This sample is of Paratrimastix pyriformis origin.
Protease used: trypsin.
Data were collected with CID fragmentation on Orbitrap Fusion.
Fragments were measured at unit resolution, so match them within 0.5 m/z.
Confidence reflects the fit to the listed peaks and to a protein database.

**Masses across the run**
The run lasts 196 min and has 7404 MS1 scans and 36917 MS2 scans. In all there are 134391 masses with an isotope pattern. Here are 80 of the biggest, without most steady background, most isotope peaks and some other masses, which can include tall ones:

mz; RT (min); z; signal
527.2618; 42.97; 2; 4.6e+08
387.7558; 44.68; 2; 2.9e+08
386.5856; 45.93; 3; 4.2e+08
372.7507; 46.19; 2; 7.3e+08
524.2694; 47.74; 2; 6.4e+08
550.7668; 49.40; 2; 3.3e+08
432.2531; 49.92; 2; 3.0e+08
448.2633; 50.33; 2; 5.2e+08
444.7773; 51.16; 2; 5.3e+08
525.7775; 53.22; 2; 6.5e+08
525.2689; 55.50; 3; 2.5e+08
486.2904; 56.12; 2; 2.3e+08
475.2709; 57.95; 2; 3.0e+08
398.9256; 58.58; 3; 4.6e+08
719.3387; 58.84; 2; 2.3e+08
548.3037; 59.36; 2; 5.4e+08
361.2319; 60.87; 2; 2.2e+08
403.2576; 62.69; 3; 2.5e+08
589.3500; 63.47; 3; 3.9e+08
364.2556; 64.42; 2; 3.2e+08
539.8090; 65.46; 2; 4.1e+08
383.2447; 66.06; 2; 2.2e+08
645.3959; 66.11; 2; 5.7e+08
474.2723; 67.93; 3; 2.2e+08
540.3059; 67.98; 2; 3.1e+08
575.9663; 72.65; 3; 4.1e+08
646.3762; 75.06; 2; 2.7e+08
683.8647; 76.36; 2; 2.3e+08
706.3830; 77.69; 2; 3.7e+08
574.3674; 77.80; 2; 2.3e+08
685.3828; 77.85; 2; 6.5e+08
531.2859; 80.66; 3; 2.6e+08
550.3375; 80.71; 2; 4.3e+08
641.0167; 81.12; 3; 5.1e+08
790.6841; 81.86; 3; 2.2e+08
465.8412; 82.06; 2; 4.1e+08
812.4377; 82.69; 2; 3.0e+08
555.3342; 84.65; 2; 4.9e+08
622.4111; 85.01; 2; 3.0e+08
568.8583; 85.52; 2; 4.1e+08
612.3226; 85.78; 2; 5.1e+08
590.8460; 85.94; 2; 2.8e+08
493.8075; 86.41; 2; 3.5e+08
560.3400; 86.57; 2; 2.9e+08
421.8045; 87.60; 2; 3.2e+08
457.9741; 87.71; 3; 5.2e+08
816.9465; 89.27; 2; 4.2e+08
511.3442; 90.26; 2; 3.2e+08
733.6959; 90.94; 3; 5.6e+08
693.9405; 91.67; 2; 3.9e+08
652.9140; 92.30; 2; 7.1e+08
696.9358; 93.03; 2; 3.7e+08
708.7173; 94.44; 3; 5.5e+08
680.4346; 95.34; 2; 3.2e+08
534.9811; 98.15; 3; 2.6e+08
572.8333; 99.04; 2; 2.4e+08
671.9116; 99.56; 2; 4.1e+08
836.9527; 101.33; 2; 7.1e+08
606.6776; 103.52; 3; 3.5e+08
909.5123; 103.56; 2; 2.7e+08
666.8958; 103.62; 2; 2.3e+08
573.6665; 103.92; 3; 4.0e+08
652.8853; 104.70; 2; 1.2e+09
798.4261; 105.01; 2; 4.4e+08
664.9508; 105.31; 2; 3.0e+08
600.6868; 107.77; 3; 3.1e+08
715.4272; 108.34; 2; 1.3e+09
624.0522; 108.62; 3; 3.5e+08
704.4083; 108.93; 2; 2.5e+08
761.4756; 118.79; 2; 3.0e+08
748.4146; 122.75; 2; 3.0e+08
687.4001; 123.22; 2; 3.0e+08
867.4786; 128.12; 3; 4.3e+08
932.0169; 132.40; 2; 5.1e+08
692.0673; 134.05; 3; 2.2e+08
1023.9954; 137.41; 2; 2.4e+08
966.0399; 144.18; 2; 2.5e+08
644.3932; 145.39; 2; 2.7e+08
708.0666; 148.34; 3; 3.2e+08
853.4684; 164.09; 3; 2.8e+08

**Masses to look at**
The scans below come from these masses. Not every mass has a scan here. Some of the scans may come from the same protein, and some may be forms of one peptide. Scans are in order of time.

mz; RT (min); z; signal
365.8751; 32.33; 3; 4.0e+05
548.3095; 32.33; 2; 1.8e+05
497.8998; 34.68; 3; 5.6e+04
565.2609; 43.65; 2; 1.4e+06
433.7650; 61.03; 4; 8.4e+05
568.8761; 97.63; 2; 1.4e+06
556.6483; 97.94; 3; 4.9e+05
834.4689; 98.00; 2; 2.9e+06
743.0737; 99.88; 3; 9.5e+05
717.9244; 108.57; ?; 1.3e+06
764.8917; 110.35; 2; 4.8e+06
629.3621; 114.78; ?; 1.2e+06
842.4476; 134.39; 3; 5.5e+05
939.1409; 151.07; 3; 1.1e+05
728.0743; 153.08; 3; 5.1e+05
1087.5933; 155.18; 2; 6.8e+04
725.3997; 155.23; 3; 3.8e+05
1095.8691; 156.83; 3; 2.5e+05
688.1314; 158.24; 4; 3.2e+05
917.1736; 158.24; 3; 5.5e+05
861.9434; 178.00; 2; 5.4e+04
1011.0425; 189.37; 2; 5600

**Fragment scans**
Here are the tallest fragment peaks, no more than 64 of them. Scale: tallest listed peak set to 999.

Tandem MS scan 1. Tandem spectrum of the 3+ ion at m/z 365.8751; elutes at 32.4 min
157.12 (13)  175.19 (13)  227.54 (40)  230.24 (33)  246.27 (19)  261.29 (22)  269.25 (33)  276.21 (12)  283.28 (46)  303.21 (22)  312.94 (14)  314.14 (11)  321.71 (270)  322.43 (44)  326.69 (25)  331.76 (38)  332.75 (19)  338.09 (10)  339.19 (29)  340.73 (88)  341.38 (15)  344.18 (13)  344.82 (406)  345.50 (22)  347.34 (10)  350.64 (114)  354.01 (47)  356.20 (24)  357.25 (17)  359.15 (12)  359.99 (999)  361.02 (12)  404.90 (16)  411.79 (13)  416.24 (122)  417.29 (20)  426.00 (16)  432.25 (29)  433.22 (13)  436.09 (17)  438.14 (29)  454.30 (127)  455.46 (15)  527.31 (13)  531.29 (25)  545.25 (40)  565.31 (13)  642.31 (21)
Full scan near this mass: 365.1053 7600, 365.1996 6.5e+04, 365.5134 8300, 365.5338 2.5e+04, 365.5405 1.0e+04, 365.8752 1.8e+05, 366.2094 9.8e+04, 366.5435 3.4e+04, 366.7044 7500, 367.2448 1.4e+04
Plausible peptides:
1. [+229.1629]-HSPEGLAR: 0.99
Matched peaks: y6²⁺ at 321.71; a1 at 339.19; b4²⁺ at 340.73; precursor-H2O³⁺ at 359.99; y4 at 416.24; y4 iso1 at 417.29; b2 at 454.30; b2 iso1 at 455.46; y5 at 545.25; y6 at 642.31

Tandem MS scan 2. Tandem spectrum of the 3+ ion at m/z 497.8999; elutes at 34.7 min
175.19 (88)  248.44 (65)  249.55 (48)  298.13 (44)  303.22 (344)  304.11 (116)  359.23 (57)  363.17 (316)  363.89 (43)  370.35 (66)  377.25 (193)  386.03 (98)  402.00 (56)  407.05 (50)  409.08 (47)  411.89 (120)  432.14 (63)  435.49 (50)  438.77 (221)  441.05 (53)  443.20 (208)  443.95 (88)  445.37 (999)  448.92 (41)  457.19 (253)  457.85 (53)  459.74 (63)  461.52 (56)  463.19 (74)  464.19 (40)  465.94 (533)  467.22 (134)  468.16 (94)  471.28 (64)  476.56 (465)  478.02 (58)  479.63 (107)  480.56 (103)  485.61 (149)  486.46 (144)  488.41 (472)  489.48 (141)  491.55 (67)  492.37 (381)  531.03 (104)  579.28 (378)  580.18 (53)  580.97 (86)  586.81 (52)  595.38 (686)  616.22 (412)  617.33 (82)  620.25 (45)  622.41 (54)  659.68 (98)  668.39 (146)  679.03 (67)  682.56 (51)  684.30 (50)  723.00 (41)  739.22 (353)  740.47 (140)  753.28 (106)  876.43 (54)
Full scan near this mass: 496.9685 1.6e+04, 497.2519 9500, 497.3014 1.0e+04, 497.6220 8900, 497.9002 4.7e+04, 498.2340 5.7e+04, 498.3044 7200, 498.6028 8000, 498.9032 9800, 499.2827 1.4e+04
Plausible peptides:
1. [+229.1629]-EEQHC[+57.0215]FEQR: 0.99
Matched peaks: y1 at 175.19; y2 at 303.22; b1 at 359.23; y5²⁺ at 370.35; b4²⁺ at 377.25; y3 at 432.14; y6²⁺ at 438.77; b5²⁺ at 457.19; b2 at 488.41; b2 iso1 at 489.48; b6²⁺ at 531.03; y4 at 579.28; y4 iso1 at 580.18; b7²⁺ at 595.38; b3 at 616.22; b3 iso1 at 617.33; b8²⁺ at 659.68; y5 at 739.22; b4 at 753.28; y6 at 876.43

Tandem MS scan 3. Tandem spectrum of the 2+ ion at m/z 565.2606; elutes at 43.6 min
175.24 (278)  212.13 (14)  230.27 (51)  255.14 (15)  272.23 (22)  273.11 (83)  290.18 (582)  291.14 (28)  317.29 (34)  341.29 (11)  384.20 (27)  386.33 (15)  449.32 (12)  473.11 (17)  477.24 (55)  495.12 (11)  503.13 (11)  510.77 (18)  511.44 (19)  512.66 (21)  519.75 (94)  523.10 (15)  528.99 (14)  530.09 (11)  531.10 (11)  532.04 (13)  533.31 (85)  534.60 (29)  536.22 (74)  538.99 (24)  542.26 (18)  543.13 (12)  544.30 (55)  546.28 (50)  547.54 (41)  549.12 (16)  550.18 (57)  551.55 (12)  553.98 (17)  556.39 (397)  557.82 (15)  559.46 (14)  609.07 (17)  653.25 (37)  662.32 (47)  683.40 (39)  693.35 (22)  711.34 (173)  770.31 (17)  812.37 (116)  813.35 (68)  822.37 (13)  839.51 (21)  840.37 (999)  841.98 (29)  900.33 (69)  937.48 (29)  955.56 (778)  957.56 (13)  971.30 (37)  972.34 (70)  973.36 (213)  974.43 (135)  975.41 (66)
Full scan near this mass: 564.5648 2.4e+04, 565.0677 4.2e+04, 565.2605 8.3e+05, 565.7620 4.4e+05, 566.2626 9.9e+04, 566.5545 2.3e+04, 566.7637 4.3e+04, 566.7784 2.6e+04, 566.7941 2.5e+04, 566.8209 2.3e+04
Plausible peptides:
1. [+229.1629]-SC[+57.0215]SFEDR: 0.95
Matched peaks: y1 at 175.24; y2-H2O at 272.23; y2-NH3 at 273.11; y2 at 290.18; b1 at 317.29; b2 at 477.24; a3 at 536.22; b3-H2O at 546.28; precursor-H2O²⁺ at 556.39; y5 at 653.25; a4 at 683.40; b4-H2O at 693.35; b4 at 711.34; a5 at 812.37; b5 at 840.37; b6-H2O at 937.48; b6 at 955.56

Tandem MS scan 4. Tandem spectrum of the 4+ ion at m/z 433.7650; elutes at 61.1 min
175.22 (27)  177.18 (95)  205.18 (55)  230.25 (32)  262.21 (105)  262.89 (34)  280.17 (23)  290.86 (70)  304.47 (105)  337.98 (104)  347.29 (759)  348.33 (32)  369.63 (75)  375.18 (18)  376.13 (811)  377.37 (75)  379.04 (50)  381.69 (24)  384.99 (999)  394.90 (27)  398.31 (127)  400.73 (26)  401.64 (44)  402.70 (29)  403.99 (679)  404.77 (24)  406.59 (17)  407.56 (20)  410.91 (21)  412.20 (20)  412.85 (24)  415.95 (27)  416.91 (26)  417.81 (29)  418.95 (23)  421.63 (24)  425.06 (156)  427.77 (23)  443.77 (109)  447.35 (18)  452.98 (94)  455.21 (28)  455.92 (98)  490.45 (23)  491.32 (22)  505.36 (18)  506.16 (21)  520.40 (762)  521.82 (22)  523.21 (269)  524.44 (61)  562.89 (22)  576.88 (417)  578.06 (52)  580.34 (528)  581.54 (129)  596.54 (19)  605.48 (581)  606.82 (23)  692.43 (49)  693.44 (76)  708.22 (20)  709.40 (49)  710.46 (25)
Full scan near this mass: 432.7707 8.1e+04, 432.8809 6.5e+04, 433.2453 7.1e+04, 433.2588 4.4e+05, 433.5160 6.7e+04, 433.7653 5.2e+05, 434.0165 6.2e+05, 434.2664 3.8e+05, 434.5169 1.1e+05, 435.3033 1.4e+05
Plausible peptides:
1. [+229.1629]-K[+229.1629]AHDELGFK[+229.1629]: 0.99
Matched peaks: y2²⁺ at 262.21; b4³⁺ at 304.47; y4²⁺ at 347.29; y1 at 376.13; b6³⁺ at 384.99; b3²⁺ at 398.31; b7³⁺ at 403.99; b8³⁺ at 452.98; b4²⁺ at 455.92; b5²⁺ at 520.40; y2 at 523.21; b6²⁺ at 576.88; y3 at 580.34; y3 iso1 at 581.54; b7²⁺ at 605.48; y4 at 693.44

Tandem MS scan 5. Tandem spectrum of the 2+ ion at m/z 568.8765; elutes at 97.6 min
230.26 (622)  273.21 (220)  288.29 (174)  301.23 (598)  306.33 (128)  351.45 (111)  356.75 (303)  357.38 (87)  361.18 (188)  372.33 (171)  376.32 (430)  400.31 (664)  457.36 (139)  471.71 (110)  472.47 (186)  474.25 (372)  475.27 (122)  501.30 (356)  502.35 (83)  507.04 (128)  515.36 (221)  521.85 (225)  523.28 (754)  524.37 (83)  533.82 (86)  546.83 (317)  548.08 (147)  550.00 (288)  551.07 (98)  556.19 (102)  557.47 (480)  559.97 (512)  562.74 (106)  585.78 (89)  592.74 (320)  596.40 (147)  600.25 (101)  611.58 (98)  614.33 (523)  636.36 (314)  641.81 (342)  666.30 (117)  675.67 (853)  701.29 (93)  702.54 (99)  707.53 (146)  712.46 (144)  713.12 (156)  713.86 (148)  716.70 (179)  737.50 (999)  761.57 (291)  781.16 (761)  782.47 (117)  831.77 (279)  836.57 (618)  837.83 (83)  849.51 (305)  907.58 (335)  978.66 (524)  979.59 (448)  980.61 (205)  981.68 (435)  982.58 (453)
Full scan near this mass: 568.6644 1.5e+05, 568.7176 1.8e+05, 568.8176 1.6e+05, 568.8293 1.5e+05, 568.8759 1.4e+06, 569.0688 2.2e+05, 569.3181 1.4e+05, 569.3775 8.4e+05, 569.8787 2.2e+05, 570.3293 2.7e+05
Plausible peptides: unidentified

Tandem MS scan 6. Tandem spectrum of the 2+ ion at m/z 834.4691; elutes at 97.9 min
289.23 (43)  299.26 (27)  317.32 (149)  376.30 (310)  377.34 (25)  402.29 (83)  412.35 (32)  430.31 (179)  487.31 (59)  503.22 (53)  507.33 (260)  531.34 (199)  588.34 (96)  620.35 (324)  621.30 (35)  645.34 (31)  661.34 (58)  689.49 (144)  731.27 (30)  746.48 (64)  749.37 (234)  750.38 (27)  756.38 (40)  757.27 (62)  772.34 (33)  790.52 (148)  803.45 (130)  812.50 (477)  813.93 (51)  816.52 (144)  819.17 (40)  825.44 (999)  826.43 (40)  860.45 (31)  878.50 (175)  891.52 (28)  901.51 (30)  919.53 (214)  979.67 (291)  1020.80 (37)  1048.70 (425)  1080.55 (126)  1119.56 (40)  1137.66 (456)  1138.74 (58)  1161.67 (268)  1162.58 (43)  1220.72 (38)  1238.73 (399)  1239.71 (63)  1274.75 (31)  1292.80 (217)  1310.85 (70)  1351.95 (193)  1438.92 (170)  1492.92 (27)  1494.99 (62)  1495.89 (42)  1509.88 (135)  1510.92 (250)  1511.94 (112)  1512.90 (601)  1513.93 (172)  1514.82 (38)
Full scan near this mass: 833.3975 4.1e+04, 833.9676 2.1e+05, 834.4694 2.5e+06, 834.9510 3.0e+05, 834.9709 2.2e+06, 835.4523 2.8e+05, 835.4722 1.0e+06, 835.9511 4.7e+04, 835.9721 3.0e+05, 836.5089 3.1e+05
Plausible peptides:
1. [+229.1629]-SLTGTTEELMK[+229.1629]: 0.99
Matched peaks: a1 at 289.23; b1 at 317.32; y1 at 376.30; y1 iso1 at 377.34; a2 at 402.29; b2-H2O at 412.35; b2 at 430.31; y2 at 507.33; b3 at 531.34; b4 at 588.34; y3 at 620.35; y3 iso1 at 621.30; b5 at 689.49; y4 at 749.37; y4 iso1 at 750.38; b6 at 790.52; precursor-H2O²⁺ at 825.44; y5-H2O at 860.45; y5 at 878.50; a7 at 891.52; b7-H2O at 901.51; b7 at 919.53; y6 at 979.67; b8 at 1048.70; y7 at 1080.55; y8-H2O at 1119.56; y8 at 1137.66; y8 iso1 at 1138.74; b9 at 1161.67; b9 iso1 at 1162.58; y9-H2O at 1220.72; y9 at 1238.73; y9 iso1 at 1239.71; b10-H2O at 1274.75; b10 at 1292.80; y10 at 1351.95

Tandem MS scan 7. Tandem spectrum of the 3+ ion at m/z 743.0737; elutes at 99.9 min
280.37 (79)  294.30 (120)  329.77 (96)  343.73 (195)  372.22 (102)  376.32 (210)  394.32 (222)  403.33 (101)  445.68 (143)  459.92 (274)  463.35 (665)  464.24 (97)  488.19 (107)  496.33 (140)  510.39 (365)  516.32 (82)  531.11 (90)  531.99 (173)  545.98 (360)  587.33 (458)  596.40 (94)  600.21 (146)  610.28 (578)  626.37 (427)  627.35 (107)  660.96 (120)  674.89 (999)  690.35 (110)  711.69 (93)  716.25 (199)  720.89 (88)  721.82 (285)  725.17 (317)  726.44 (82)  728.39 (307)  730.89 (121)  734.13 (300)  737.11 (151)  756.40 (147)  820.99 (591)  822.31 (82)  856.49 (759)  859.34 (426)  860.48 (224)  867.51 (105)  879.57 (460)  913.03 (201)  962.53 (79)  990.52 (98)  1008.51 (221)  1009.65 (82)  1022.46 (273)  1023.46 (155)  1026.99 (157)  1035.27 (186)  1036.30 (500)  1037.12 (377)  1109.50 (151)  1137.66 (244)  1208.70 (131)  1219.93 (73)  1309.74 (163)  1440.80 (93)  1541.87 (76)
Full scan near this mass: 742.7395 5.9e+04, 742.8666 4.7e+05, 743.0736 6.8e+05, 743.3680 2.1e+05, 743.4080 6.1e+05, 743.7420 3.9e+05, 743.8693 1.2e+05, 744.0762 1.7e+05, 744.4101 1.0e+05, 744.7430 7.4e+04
Plausible peptides:
1. [+229.1629]-K[+229.1629]VTMTAEEYEAIVER: 0.99
Matched peaks: b1²⁺ or y5²⁺ at 294.30; b2²⁺ at 343.73; b3²⁺ at 394.32; y3 at 403.33; b4²⁺ at 459.92; b5²⁺ at 510.39; y4 at 516.32; b6²⁺ at 545.98; y5 at 587.33; b7²⁺ at 610.28; b8²⁺ at 674.89; y6 at 716.25; y12²⁺ at 720.89; precursor-H2O³⁺ at 737.11; b9²⁺ at 756.40; y14²⁺ or b10²⁺ at 820.99; b11²⁺ at 856.49; y7 at 879.57; b12²⁺ at 913.03; b13²⁺ at 962.53; y8 at 1008.51; y8 iso1 at 1009.65; b14²⁺ at 1026.99; y9 at 1137.66; y10 at 1208.70; b7 at 1219.93; y11 at 1309.74; y12 at 1440.80; y13 at 1541.87

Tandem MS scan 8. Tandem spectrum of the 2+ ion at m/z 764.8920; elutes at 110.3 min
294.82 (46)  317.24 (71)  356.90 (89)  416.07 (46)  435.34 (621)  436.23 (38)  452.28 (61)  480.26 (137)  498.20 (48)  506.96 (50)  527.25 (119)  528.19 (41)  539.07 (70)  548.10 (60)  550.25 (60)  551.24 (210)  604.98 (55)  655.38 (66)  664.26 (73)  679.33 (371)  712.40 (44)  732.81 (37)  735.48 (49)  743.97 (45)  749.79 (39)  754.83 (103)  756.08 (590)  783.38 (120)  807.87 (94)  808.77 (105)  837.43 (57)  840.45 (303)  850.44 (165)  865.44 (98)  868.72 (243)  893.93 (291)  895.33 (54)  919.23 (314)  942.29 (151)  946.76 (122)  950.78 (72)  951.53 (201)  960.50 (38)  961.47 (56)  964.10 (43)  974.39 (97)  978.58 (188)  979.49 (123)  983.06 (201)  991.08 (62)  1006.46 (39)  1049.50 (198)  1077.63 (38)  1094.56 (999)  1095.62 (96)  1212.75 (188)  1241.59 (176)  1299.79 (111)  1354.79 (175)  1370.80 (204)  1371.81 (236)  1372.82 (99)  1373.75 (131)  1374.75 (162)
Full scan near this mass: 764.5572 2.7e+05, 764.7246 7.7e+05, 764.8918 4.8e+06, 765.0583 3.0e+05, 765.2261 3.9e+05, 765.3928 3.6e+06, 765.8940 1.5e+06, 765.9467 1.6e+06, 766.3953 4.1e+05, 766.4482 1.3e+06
Plausible peptides:
1. [+229.1629]-SYAQWNDFIR: 0.99
Matched peaks: b1 at 317.24; y3 at 435.34; y3 iso1 at 436.23; a2 at 452.28; b2 at 480.26; y4 at 550.25; b3 at 551.24; y5 at 664.26; b4 at 679.33; precursor-H2O²⁺ at 756.08; a5 at 837.43; y6 at 850.44; b5 at 865.44; a6 at 951.53; y7-H2O at 960.50; y7 at 978.58; y8 at 1049.50; b7-NH3 at 1077.63; b7 at 1094.56; b7 iso1 at 1095.62; y9 at 1212.75; b8 at 1241.59; b9 at 1354.79

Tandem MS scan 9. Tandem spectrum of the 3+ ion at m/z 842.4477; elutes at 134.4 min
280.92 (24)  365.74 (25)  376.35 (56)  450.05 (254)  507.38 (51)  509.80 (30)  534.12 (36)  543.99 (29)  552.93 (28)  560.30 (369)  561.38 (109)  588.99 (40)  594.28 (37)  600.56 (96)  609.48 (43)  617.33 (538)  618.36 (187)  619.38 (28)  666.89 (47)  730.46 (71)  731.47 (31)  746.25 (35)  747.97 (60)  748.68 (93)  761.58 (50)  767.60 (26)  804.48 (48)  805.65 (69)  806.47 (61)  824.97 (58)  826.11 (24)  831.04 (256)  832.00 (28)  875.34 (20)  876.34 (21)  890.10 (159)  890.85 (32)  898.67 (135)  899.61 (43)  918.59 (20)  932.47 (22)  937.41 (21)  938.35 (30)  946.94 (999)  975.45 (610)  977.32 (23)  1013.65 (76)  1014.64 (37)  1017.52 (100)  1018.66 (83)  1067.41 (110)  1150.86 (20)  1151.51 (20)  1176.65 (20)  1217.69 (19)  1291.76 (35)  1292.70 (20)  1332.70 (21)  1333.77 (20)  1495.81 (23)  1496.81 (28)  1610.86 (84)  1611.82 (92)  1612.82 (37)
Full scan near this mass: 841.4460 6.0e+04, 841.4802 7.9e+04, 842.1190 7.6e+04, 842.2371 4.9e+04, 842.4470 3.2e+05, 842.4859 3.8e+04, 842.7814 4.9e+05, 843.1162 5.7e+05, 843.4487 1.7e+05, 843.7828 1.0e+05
Plausible peptides:
1. [+229.1629]-ADGSM[+15.9949]LGGVSLDYDPALGPSK[+229.1629] selected as M+1: 0.90
Matched peaks: y5²⁺ at 365.74; y1 at 376.35; y7²⁺ at 450.05; y8²⁺ at 507.38; y3 or b4 at 560.30; y9²⁺ at 588.99; y4-NH3 at 600.56; y4 or b11²⁺ at 617.33; y5 at 730.46; y5 iso1 at 731.47; y7 at 898.67; y7 iso1 at 899.61; y8 at 1013.65; y8 iso1 at 1014.64; y18-H2O²⁺ at 1017.52; y9 at 1176.65; y10 at 1291.76; y10 iso1 at 1292.70

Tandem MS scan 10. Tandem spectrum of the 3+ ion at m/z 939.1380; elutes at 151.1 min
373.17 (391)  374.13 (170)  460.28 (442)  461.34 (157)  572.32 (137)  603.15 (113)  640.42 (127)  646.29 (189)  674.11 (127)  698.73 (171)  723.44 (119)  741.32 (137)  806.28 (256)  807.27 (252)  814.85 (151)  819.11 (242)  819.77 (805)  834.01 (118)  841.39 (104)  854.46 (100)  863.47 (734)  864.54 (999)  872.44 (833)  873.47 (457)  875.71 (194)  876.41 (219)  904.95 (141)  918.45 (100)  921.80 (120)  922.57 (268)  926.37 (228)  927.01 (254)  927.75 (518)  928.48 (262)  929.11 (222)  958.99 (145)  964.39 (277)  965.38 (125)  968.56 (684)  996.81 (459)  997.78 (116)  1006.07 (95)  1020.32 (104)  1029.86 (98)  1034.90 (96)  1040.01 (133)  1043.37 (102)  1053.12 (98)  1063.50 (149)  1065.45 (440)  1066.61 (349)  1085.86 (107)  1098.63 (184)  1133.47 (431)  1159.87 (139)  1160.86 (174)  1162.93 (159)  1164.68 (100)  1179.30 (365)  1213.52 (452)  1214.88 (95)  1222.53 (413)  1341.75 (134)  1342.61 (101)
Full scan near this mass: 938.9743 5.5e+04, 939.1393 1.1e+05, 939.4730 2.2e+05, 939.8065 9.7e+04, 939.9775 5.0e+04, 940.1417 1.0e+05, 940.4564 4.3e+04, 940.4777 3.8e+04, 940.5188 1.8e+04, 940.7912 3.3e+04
Plausible peptides:
1. [+229.1629]-TPIVTMPFETQYLTTGC[+57.0215]WSPTR: 0.99
Matched peaks: y3 at 373.17; y4 at 460.28; y4 iso1 at 461.34; b4 at 640.42; y5 at 646.29; b5-H2O at 723.44; b5 at 741.32; y6 at 806.28; b12²⁺ at 819.77; b6-H2O at 854.46; y7 at 863.47; b6 at 872.44; b6 iso1 at 873.47; b13²⁺ at 876.41; b14²⁺ at 926.37; y8 at 964.39; y8 iso1 at 965.38; y9 at 1065.45; y9 iso1 at 1066.61; b8-H2O at 1098.63; b19²⁺ at 1222.53

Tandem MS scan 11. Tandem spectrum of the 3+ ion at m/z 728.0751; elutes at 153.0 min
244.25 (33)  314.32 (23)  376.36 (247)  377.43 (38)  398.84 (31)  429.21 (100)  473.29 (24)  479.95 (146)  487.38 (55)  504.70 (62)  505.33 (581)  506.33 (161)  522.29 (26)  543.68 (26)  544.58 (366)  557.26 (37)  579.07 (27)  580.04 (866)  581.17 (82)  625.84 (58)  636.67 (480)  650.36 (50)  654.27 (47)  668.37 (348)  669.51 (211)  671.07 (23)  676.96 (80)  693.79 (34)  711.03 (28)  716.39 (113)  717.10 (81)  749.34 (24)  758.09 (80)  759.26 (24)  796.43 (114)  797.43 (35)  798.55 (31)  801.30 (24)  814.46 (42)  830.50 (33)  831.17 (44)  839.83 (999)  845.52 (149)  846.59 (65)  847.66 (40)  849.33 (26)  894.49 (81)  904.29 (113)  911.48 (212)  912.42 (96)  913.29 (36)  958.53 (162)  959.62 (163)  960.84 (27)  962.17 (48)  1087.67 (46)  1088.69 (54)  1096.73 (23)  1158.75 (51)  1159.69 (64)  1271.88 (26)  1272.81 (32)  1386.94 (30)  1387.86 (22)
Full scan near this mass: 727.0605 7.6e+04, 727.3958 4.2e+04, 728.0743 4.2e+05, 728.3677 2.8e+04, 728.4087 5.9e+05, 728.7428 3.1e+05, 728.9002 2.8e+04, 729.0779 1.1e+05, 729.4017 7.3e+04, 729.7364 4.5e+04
Plausible peptides:
1. [+229.1629]-YEPLLIEALDQYEK[+229.1629]: 0.99
Matched peaks: y1 at 376.36; y1 iso1 at 377.43; y4²⁺ at 398.84; b6²⁺ at 479.95; y2-H2O at 487.38; y2 at 505.33; y2 iso1 at 506.33; b2 at 522.29; b7²⁺ at 544.58; b8²⁺ at 580.04; b9²⁺ at 636.67; y3-H2O at 650.36; y3 at 668.37; y10-H2O²⁺ at 717.10; b11²⁺ at 758.09; y4 at 796.43; y4 iso1 at 797.43; b12²⁺ at 839.83; b5 at 845.52; b5 iso1 at 846.59; y5-NH3 at 894.49; b13²⁺ at 904.29; y5 at 911.48; y5 iso1 at 912.42; b6 at 958.53; b7 at 1087.67; b8 at 1158.75; b9 at 1271.88

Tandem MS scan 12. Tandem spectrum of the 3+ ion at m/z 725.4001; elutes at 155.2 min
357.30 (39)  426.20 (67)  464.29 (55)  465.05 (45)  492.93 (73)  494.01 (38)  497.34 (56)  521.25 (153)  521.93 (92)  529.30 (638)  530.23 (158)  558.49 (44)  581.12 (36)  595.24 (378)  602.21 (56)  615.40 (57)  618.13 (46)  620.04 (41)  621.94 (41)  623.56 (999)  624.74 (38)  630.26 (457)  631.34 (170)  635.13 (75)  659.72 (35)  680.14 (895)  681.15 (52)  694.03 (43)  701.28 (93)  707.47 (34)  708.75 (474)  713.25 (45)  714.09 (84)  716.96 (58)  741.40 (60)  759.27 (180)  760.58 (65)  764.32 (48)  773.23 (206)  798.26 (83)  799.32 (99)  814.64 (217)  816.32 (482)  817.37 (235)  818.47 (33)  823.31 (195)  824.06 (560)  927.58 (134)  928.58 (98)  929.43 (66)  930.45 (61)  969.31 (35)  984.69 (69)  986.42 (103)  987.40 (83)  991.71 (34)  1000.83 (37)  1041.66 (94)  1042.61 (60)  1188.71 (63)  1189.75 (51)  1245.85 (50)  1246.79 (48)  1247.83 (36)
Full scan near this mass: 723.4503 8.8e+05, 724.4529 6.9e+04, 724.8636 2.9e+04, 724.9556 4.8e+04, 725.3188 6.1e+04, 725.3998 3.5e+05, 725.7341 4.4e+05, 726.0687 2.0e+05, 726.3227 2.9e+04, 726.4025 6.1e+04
Plausible peptides:
1. [+229.1629]-PVAGFLLGGFGLGETPQER: 0.99
Matched peaks: b2 at 426.20; b3 at 497.34; b9²⁺ at 521.25; y4 at 529.30; y4 iso1 at 530.23; b10²⁺ at 595.24; b11²⁺ at 623.56; y5 at 630.26; y5 iso1 at 631.34; b12²⁺ at 680.14; b5 at 701.28; b13²⁺ at 708.75; y6-H2O at 741.40; y6 at 759.27; b14²⁺ at 773.23; y7-H2O at 798.26; y7-NH3 at 799.32; b15-H2O²⁺ or b6 at 814.64; y7 at 816.32; y7 iso1 at 817.37; b15²⁺ at 823.31; b7 at 927.58; b7 iso1 at 928.58; b8 at 984.69; y9 at 986.42; y9 iso1 at 987.40; b9 at 1041.66; b9 iso1 at 1042.61; b10 at 1188.71; b10 iso1 at 1189.75

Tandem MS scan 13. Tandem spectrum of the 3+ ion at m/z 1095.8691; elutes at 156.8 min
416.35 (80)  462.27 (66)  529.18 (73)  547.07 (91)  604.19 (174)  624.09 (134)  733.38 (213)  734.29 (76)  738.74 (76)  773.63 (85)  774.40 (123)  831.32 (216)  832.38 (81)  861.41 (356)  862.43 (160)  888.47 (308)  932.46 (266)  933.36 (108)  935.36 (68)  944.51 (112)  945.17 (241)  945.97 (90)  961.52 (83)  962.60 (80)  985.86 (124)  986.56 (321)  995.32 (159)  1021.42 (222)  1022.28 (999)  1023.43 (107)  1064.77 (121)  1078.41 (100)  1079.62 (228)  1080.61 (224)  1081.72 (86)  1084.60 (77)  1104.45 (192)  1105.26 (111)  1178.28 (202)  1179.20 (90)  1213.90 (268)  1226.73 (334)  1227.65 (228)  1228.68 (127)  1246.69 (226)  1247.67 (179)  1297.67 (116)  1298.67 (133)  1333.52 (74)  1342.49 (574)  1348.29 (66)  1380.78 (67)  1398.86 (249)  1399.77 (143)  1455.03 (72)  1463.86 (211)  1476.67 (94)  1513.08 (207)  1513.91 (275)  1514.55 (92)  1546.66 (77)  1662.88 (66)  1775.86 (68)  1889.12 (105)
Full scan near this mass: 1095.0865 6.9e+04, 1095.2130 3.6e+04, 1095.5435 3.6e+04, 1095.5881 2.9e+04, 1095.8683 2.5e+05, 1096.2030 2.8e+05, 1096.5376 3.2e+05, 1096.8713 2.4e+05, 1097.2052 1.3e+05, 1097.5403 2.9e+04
Plausible peptides:
1. [+229.1629]-TMGGEAGQEGVTQADLLTAFFAQEGGEVSR: 0.90
Matched peaks: b2 at 462.27; y5-H2O at 529.18; y6 at 604.19; b11²⁺ at 624.09; y7 at 733.38; y7 iso1 at 734.29; b13²⁺ at 738.74; b15²⁺ at 831.32; y8 at 861.41; y8 iso1 at 862.43; y9 at 932.46; y9 iso1 at 933.36; b17-H2O²⁺ at 935.36; b17²⁺ or b8-NH3 at 944.51; b8 at 961.52; b18²⁺ at 995.32; y10 at 1079.62; b20²⁺ at 1104.45; y11 at 1226.73; y11 iso1 at 1227.65; b11 at 1246.69; b11 iso1 at 1247.67; y12 at 1297.67; y13-H2O at 1380.78; y13 or b26²⁺ at 1398.86; b28²⁺ at 1513.08; b14 at 1546.66

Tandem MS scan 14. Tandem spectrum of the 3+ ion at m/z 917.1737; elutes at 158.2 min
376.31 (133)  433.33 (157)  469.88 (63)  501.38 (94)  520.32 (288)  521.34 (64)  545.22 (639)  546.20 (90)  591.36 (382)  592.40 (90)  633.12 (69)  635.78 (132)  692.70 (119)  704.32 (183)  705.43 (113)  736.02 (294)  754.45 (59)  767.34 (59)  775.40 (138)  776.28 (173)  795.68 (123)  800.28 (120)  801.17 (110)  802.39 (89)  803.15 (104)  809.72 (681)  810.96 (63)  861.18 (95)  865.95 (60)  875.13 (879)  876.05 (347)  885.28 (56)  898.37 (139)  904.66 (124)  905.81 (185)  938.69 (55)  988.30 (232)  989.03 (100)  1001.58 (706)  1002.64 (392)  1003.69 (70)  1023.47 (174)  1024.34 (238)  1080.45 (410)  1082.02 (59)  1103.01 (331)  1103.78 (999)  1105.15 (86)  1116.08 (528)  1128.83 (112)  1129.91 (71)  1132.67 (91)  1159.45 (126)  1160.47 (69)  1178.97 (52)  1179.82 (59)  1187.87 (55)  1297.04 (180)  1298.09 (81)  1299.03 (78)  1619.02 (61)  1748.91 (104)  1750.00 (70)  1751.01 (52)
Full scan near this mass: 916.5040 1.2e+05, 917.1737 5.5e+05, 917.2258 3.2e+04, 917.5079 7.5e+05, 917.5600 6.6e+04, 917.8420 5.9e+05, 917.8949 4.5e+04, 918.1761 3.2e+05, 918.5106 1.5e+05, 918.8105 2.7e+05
Plausible peptides:
1. [+229.1629]-SIDMRPIVELSFMPEALASGK[+229.1629]: 0.99
Matched peaks: y1 at 376.31; y2 at 433.33; y8²⁺ at 501.38; y3 at 520.32; y3 iso1 at 521.34; b3 at 545.22; b3 iso1 at 546.20; y4 at 591.36; y4 iso1 at 592.40; b9²⁺ at 635.78; y5 at 704.32; b11²⁺ or y18³⁺ at 736.02; y6 at 775.40; b12²⁺ at 809.72; b13-H2O²⁺ at 865.95; b13²⁺ at 875.13; y7 at 904.66; b15²⁺ at 988.30; y8 at 1001.58; y8 iso1 at 1002.64; b16²⁺ at 1023.47; b17²⁺ at 1080.45; y18²⁺ at 1103.01; b18²⁺ at 1116.08; y9 at 1132.67; b19²⁺ at 1159.45; b20²⁺ at 1187.87; b13 at 1748.91; b13 iso1 at 1750.00

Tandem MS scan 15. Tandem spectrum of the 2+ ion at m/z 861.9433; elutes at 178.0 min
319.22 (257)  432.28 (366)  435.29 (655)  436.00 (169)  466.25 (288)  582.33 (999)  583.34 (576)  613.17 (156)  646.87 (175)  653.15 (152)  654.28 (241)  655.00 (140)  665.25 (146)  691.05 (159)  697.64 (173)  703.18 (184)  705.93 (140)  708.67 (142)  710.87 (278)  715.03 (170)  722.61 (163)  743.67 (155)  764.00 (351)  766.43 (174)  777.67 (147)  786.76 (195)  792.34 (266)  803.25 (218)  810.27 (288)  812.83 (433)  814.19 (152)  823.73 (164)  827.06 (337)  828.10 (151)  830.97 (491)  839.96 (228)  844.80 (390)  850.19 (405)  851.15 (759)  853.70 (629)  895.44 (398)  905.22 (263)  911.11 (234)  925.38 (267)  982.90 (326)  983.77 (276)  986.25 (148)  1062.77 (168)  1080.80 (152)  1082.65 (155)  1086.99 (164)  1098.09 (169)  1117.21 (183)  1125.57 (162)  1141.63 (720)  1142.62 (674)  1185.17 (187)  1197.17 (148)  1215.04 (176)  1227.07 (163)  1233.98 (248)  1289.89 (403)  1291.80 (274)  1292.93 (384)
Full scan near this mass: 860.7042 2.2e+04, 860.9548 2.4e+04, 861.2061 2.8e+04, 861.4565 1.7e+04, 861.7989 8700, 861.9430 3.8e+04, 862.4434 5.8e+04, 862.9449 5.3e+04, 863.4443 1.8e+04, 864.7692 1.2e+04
Plausible peptides:
1. [+42.0106]-M[+15.9949]ELPLVTDLAFPYR: 0.99
Matched peaks: b2 at 319.22; b3 at 432.28; y3 at 435.29; y4 at 582.33; y12²⁺ at 703.18; y6 at 766.43; b10 at 1141.63; y11 at 1291.80

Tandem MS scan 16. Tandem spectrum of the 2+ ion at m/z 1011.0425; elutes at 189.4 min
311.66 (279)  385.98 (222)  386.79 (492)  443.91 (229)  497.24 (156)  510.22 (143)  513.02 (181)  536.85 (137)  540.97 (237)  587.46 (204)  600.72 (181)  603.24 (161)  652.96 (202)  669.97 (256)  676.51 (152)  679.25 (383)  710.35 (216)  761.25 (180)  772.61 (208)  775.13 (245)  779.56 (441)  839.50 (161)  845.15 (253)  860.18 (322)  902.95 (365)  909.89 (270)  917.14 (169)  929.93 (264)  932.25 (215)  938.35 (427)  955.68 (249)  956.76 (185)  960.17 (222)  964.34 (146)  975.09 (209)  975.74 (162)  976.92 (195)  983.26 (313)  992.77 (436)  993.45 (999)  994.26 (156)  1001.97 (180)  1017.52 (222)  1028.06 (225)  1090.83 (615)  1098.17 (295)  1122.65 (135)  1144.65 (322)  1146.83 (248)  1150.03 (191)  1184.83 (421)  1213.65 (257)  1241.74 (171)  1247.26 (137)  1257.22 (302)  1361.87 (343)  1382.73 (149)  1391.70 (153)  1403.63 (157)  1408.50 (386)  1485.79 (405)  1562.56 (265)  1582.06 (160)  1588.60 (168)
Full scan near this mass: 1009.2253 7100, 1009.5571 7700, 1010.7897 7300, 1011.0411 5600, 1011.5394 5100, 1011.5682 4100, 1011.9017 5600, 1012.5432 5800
Plausible peptides: unassigned

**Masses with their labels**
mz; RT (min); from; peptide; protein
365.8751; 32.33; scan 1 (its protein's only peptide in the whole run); [+229.1629]-HSPEGLAR; Mon2 C-terminal domain-containing protein (A0ABQ8UMP9) (rests on one peptide)
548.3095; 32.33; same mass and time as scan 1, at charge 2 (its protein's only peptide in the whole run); [+229.1629]-HSPEGLAR; Mon2 C-terminal domain-containing protein (A0ABQ8UMP9) (rests on one peptide)
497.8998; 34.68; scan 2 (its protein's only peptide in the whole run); [+229.1629]-EEQHC[+57.0215]FEQR; DNA helicase (A0ABQ8U5V4) (rests on one peptide)
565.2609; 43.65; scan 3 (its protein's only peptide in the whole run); [+229.1629]-SC[+57.0215]SFEDR; Uncharacterized protein (A0ABQ8UBT2) (rests on one peptide)
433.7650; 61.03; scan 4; [+229.1629]-K[+229.1629]AHDELGFK[+229.1629]; Glycoside hydrolase family protein (A0ABQ8UDK5)
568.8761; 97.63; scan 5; not assigned; -
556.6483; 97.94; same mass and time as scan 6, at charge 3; [+229.1629]-SLTGTTEELMK[+229.1629]; Dynein intermediate chain 2 (A0ABQ8UHD0)
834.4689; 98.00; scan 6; [+229.1629]-SLTGTTEELMK[+229.1629]; Dynein intermediate chain 2 (A0ABQ8UHD0)
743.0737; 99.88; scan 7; [+229.1629]-K[+229.1629]VTMTAEEYEAIVER; DNA replication licensing factor MCM6 (A0ABQ8UM58)
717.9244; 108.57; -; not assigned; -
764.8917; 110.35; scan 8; [+229.1629]-SYAQWNDFIR; Glycoside hydrolase family protein (A0ABQ8UDK5)
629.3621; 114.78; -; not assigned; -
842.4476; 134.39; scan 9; [+229.1629]-ADGSM[+15.9949]LGGVSLDYDPALGPSK[+229.1629] selected as M+1; Dynein intermediate chain 2 (A0ABQ8UHD0)
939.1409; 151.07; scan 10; [+229.1629]-TPIVTMPFETQYLTTGC[+57.0215]WSPTR; Dynein intermediate chain 2 (A0ABQ8UHD0)
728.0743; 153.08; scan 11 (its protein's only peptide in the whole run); [+229.1629]-YEPLLIEALDQYEK[+229.1629]; Exocyst complex subunit 6 (A0ABQ8UF15) (rests on one peptide)
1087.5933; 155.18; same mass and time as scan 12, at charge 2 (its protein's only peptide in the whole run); [+229.1629]-PVAGFLLGGFGLGETPQER; Queuine tRNA-ribosyltransferase accessory subunit 2 (A0ABQ8UHU0) (rests on one peptide)
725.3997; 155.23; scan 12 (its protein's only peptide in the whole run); [+229.1629]-PVAGFLLGGFGLGETPQER; Queuine tRNA-ribosyltransferase accessory subunit 2 (A0ABQ8UHU0) (rests on one peptide)
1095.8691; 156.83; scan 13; [+229.1629]-TMGGEAGQEGVTQADLLTAFFAQEGGEVSR; DNA replication licensing factor MCM6 (A0ABQ8UM58)
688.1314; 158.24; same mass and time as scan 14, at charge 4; [+229.1629]-SIDMRPIVELSFMPEALASGK[+229.1629]; Glycoside hydrolase family protein (A0ABQ8UDK5)
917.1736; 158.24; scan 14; [+229.1629]-SIDMRPIVELSFMPEALASGK[+229.1629]; Glycoside hydrolase family protein (A0ABQ8UDK5)
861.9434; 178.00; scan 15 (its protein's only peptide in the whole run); [+42.0106]-M[+15.9949]ELPLVTDLAFPYR; Serine esterase (A0ABQ8U343) (rests on one peptide)
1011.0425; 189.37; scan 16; not assigned; -

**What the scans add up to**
- Scans 4, 8 and 14: 3 peptides of Glycoside hydrolase family protein (PAPYR_10269, A0ABQ8UDK5). These scans cover residues 55-63, 103-123 and 138-147 of its 265 residues.
- Scans 6, 9 and 10: 3 peptides of Dynein intermediate chain 2 (PAPYR_5578, A0ABQ8UHD0). These scans cover residues 112-122, 302-322 and 387-408 of its 552 residues.
- Scans 7 and 13: 2 peptides of DNA replication licensing factor MCM6 (PAPYR_5824, A0ABQ8UM58). These scans cover residues 602-616 and 623-652 of its 840 residues.